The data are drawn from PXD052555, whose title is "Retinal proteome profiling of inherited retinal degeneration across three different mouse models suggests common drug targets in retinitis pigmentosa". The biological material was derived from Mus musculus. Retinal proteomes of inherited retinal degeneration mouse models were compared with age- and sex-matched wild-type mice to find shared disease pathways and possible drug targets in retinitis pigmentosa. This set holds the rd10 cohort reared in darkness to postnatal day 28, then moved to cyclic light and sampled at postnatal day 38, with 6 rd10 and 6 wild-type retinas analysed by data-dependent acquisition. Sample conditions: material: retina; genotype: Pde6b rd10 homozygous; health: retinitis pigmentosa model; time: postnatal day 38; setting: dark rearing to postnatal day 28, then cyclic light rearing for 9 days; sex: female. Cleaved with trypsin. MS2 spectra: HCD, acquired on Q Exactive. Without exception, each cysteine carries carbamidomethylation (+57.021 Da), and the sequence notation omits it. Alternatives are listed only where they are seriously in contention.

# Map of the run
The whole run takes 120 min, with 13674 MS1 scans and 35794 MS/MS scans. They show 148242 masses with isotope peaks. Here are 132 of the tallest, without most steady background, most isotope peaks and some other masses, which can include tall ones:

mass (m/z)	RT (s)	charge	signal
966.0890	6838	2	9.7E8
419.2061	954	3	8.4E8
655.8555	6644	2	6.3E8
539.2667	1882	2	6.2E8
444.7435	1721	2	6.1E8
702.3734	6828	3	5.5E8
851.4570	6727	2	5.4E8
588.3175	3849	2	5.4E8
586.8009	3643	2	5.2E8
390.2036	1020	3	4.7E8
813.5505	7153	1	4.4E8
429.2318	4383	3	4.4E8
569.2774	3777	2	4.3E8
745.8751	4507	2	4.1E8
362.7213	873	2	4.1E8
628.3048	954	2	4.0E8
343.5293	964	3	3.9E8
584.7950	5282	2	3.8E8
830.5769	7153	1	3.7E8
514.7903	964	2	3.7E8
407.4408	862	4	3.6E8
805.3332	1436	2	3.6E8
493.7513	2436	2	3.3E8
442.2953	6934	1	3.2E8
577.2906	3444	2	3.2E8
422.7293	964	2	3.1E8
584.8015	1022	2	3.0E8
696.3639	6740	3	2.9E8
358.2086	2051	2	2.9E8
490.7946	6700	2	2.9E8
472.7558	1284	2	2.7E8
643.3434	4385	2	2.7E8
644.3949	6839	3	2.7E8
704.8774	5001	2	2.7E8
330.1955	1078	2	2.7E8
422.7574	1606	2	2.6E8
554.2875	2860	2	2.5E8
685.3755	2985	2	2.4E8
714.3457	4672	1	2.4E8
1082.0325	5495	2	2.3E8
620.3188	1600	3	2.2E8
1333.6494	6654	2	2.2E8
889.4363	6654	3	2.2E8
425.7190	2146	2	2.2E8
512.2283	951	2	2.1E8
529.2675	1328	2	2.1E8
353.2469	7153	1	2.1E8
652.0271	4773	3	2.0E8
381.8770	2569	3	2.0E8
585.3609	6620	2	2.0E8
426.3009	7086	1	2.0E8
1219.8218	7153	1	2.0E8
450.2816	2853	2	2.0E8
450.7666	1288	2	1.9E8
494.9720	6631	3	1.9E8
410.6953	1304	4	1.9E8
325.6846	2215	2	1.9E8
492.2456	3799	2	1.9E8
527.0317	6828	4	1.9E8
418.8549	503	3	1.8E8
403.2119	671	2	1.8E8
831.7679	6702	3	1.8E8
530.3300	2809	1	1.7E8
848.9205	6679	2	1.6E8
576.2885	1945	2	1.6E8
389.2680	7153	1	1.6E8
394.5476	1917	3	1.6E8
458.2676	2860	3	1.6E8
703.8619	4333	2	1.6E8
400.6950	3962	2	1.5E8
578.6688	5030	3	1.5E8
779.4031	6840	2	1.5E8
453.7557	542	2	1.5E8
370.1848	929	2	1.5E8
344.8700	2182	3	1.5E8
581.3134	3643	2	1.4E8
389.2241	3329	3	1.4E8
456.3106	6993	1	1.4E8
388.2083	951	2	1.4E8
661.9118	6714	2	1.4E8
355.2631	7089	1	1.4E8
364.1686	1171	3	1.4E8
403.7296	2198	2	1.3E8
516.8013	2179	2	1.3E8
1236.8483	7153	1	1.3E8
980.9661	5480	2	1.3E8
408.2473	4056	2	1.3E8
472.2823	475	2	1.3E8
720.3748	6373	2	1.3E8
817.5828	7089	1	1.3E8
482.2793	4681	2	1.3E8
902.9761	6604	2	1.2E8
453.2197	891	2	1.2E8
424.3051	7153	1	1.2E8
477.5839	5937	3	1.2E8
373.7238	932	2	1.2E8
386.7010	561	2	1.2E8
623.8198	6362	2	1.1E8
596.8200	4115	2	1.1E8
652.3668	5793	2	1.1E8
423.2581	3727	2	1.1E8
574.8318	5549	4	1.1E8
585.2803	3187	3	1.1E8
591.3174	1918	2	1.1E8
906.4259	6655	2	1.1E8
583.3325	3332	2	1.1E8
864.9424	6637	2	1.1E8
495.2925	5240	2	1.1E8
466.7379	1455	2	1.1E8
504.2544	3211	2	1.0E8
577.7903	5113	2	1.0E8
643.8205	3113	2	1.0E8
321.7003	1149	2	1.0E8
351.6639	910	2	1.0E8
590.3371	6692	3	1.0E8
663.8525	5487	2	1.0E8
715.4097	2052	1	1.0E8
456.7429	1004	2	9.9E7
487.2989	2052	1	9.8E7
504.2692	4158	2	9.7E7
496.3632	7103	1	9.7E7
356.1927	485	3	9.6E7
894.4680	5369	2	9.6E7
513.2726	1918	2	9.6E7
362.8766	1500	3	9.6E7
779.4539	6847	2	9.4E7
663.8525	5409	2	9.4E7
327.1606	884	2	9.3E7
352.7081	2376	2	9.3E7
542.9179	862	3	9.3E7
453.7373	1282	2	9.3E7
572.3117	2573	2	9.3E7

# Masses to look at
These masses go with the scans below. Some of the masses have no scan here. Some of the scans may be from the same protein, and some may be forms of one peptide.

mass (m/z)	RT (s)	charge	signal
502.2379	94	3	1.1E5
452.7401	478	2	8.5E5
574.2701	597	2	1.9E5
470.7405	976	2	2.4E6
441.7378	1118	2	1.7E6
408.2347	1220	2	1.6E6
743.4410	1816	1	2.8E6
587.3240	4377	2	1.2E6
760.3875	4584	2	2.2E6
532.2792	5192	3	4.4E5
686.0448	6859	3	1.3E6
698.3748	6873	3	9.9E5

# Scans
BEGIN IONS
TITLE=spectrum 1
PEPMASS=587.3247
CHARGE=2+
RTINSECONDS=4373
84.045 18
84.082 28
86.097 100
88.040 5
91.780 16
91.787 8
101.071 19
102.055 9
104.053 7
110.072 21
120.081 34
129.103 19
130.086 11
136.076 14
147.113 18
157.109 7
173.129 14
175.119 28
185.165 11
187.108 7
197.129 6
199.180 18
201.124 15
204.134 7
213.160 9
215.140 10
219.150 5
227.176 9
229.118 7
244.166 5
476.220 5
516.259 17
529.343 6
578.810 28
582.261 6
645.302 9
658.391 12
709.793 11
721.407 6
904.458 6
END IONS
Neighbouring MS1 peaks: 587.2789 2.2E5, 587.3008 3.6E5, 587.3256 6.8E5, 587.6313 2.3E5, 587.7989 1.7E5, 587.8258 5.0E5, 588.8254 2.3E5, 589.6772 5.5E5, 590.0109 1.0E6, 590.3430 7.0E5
Sequence: RLMDELQLR
Match probability: 0.99
From: Rod outer segment membrane protein 1 (Rom1, P32958)
What each peak is: 84.05 imm. E-H2O, 86.10 imm. L/I, 88.04 imm. D, 101.07 imm. Q, 102.06 imm. E, 104.05 imm. M, 157.11 y1-H2O, 175.12 y1, 516.26 b4, 529.34 y4, 578.81 parent-NH3 2+, 645.30 b5, 658.39 y5, 904.46 y7

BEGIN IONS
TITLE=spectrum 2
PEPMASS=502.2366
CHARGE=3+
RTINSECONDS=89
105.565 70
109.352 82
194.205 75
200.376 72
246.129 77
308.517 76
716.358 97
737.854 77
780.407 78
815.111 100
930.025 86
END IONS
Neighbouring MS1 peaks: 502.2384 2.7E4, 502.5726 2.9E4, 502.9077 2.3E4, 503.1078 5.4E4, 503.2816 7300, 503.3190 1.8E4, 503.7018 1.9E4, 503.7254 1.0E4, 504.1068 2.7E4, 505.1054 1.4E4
Sequence: HRLNFGECESQK
Match probability: 0.60
From: Activity-dependent neuroprotector homeobox protein 2 (Adnp2, Q8CHC8), if the peptide is right
What each peak is: 246.13 y4 2+

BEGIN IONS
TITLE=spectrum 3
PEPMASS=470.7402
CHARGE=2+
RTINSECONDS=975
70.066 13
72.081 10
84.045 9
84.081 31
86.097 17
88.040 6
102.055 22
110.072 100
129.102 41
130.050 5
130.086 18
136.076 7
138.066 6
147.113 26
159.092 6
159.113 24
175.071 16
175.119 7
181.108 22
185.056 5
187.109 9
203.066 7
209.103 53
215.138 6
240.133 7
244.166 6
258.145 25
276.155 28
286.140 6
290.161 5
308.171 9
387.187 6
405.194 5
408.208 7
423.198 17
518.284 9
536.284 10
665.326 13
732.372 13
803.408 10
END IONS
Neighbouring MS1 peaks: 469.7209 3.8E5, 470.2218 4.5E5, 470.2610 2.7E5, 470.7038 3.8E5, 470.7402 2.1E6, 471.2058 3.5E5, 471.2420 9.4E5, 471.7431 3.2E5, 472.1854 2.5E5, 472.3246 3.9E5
Sequence: HAVDIEEK
Match probability: 0.99
From: Septin-4 (Septin4, P28661)
What each peak is: 72.08 imm. V, 84.05 imm. E-H2O, 84.08 imm. K-NH3, 86.10 imm. L/I, 88.04 imm. D, 102.06 imm. E, 110.07 imm. H, 129.10 y1-H2O, 130.09 y1-NH3, 147.11 y1, 181.11 a2, 209.10 b2, 258.15 y2-H2O, 276.16 y2, 286.14 int(AVD), 290.16 b3-H2O, 308.17 b3, 387.19 y3-H2O, 405.19 y3, 423.20 b4, 518.28 y4, 536.28 b5, 665.33 b6, 732.37 y6, 803.41 y7

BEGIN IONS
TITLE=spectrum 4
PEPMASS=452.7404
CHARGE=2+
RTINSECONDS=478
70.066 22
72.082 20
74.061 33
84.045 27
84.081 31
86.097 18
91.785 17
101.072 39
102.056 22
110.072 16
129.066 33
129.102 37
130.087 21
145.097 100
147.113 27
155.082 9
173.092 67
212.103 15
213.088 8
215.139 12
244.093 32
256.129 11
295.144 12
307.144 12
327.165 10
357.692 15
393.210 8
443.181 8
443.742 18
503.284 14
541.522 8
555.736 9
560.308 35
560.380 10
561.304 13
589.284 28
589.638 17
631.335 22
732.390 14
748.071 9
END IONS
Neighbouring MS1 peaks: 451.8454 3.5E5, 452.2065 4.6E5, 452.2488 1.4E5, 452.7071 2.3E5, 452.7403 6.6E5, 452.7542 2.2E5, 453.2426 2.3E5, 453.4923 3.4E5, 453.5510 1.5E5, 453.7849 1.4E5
Sequence: TATAGPGTTK
Match probability: 0.99
From: Microtubule-associated protein 1B (Map1b, P14873)
What each peak is: 70.07 imm. P, 74.06 a1, 84.08 imm. K-NH3, 101.07 int(AG-CO), 129.07 int(AG), 129.10 y1-H2O, 130.09 y1-NH3, 145.10 a2, 147.11 y1, 155.08 b2-H2O, 173.09 b2, 212.10 int(GPG), 256.13 b3-H2O, 327.17 b4-H2O, 357.69 y8-H2O 2+, 393.21 y9-H2O 2+, 503.28 y5, 560.31 y6, 631.34 y7, 732.39 y8

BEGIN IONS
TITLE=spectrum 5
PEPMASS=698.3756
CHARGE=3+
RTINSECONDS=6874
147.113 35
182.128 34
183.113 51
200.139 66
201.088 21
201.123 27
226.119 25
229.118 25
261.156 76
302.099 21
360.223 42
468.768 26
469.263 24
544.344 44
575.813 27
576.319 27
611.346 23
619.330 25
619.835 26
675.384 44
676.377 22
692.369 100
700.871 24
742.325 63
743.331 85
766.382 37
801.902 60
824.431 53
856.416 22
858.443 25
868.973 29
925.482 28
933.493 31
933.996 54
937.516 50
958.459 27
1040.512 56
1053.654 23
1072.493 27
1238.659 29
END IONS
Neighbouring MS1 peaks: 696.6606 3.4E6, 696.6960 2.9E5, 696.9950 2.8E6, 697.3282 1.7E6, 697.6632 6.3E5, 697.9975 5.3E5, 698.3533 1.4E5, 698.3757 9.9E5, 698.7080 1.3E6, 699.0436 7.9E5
Sequence: QVETIRNLVDSYMAIVNK
Match probability: 0.99
From: Dynamin-1 (Dnm1, P39053)
What each peak is: 147.11 y1, 200.14 a2, 201.12 int(VE-CO), 229.12 int(VE), 261.16 y2, 360.22 y3, 468.77 b8-H2O 2+, 469.26 b8-NH3 2+, 544.34 y5, 575.81 b10-H2O 2+, 576.32 b10-H2O 2+ M+1, 619.33 b11-H2O 2+, 619.84 b11-H2O 2+ M+1, 675.38 y6, 692.37 parent-H2O 3+, 766.38 b13-H2O 2+, 801.90 b14-H2O 2+, 824.43 b7-NH3, 858.44 b15-H2O 2+, 868.97 y15 2+, 925.48 y8, 933.49 y16 2+, 934.00 y16 2+ M+1, 937.52 b8-NH3, 1040.51 y9

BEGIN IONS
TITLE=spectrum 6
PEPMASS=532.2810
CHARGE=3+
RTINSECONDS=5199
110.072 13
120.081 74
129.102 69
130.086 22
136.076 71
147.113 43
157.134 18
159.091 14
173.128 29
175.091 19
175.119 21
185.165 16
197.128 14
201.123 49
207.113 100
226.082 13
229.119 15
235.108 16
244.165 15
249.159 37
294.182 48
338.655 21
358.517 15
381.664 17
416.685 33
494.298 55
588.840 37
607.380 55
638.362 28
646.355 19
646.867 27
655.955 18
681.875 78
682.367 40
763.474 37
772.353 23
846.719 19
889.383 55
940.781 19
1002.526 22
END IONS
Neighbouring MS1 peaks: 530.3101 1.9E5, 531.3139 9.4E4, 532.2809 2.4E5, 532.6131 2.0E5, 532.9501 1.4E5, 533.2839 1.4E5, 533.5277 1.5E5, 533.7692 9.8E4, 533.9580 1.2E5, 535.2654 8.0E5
Sequence: DPDRGYGAGVITVFK
Match probability: 0.99
From: ADP-ribosylhydrolase ARH3 (Adprs, Q8CG72)
What each peak is: 120.08 imm. F, 129.10 y1-H2O, 130.09 y1-NH3, 136.08 imm. Y, 147.11 y1, 197.13 y3 2+, 294.18 y2, 416.69 b8 2+, 494.30 y4, 607.38 y5, 763.47 y7, 889.38 b9

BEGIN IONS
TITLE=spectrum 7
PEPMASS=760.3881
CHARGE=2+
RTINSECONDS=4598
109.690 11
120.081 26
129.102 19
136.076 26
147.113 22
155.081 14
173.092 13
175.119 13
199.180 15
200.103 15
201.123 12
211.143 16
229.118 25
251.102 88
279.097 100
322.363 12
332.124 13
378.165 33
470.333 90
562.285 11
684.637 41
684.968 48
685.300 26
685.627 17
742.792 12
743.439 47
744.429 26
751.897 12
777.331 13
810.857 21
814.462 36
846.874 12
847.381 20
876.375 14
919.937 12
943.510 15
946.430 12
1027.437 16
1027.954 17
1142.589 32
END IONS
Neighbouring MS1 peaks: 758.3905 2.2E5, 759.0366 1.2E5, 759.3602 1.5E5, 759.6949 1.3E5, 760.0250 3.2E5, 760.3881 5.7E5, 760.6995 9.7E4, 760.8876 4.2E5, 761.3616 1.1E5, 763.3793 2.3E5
Sequence: DYVEAQAGTDPLLK
Match probability: 0.90
From: Guanine nucleotide-binding protein G(I)/G(S)/G(O) subunit gamma-T2 (Gngt2, Q61017)
What each peak is: 129.10 y1-H2O, 136.08 imm. Y, 147.11 y1, 200.10 int(AQ), 201.12 int(VE-CO), 211.14 int(PL), 229.12 int(VE), 251.10 a2, 279.10 b2, 378.17 b3, 470.33 y4, 743.44 y7, 777.33 b7, 814.46 y8, 1142.59 y11

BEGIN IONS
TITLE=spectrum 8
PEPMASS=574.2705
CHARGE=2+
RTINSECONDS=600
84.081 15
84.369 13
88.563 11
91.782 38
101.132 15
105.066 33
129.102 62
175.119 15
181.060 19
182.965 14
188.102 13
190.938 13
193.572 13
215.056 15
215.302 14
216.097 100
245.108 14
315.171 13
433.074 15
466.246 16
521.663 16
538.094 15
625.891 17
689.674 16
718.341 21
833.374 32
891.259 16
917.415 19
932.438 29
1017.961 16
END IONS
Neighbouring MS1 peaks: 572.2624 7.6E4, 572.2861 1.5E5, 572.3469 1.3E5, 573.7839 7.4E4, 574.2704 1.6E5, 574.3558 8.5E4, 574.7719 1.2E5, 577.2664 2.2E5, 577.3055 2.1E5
Sequence: SQVDTQDQAR
Match probability: 0.90
From: Probable arginine--tRNA ligase, mitochondrial (Rars2, Q3U186)
What each peak is: 175.12 y1, 188.10 a2, 216.10 b2, 315.17 b3, 718.34 y6, 833.37 y7, 932.44 y8

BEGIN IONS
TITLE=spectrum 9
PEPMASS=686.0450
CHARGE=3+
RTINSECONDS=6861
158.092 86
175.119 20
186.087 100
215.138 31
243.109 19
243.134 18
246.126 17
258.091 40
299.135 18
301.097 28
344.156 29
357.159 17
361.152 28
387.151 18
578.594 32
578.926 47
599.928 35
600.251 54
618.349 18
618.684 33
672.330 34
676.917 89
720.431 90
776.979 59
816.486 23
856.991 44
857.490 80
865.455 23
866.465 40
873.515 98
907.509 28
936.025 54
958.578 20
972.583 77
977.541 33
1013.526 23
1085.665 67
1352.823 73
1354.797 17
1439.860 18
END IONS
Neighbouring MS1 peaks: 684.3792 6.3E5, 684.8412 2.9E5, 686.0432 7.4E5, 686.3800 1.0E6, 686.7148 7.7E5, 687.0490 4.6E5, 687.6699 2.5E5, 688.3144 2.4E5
Sequence: NAGTCLSPAVIVGLLREASK
Match probability: 0.99
From: D-3-phosphoglycerate dehydrogenase (Phgdh, Q61753)
What each peak is: 158.09 a2, 186.09 b2, 243.11 b3, 344.16 b4, 361.15 int(CLS), 600.25 b6-NH3, 676.92 y13 2+, 720.43 y14 2+, 776.98 y15 2+, 816.49 y7, 856.99 y16 2+, 857.49 y16 2+ M+1, 873.52 y8, 907.51 y17 2+, 936.03 y18 2+, 972.58 y9, 1085.67 y10, 1352.82 y13, 1439.86 y14

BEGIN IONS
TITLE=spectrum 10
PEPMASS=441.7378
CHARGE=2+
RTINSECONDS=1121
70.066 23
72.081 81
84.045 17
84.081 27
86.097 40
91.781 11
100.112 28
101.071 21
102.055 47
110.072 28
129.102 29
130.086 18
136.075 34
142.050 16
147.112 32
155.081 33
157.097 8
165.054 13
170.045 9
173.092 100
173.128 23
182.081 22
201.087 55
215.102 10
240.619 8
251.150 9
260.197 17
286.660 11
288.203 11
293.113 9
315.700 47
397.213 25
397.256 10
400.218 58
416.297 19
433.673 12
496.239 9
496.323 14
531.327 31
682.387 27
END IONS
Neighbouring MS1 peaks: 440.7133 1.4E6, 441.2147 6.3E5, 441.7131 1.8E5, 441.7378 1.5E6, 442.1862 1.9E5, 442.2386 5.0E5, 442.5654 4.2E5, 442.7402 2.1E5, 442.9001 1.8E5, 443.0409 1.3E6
Sequence: AEADVHLK
Match probability: 0.99
From: Microtubule-associated protein 1B (Map1b, P14873)
What each peak is: 72.08 imm. V, 84.05 imm. E-H2O, 84.08 imm. K-NH3, 86.10 imm. L/I, 102.06 imm. E, 110.07 imm. H, 129.10 y1-H2O, 130.09 y1-NH3, 147.11 y1, 173.09 a2, 201.09 b2, 215.10 int(DV), 251.15 int(HL), 260.20 y2, 397.21 y7-H2O 2+, 397.26 y3, 496.32 y4, 682.39 y6

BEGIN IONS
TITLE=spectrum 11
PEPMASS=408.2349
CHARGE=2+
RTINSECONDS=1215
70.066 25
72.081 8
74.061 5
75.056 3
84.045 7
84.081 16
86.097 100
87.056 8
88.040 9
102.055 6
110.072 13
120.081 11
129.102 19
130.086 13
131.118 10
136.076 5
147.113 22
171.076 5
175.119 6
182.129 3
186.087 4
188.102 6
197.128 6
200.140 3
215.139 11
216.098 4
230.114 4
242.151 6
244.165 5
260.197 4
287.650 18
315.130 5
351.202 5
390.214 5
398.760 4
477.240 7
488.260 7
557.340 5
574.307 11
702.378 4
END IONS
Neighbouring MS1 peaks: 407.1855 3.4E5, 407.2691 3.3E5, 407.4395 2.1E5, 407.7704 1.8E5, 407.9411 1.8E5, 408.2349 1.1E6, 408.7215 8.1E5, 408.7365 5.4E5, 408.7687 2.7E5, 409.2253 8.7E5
Sequence: LQDQALK
Match probability: 0.90
From: Septin-4 (Septin4, P28661)
What each peak is: 84.05 imm. Q-NH3, 84.08 imm. K-NH3, 86.10 imm. L/I, 88.04 imm. D, 129.10 y1-H2O, 130.09 y1-NH3, 147.11 y1, 242.15 b2, 260.20 y2, 315.13 int(DQA), 702.38 y6

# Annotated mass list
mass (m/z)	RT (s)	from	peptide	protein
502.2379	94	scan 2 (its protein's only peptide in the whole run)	HRLNFGECESQK (uncertain)	Adnp2, if the peptide is right (rests on one peptide)
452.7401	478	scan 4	TATAGPGTTK	Map1b
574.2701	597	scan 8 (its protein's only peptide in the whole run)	SQVDTQDQAR	Rars2 (rests on one peptide)
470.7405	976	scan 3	HAVDIEEK	Septin4
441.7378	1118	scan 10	AEADVHLK	Map1b
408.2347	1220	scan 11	LQDQALK	Septin4
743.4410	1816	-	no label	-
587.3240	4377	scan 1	RLMDELQLR	Rom1
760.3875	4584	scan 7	DYVEAQAGTDPLLK	Gngt2
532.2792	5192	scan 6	DPDRGYGAGVITVFK	Adprs
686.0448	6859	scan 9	NAGTCLSPAVIVGLLREASK	Phgdh
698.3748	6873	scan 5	QVETIRNLVDSYMAIVNK	Dnm1

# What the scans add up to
- Scans 3 and 11: 2 peptides of Septin-4 (Septin4, P28661). These scans cover residues 191-198 and 333-339 of its 478 residues.
- Scans 4 and 10: 2 peptides of Microtubule-associated protein 1B (Map1b, P14873). These scans cover residues 977-984 and 2330-2339 of its 2464 residues.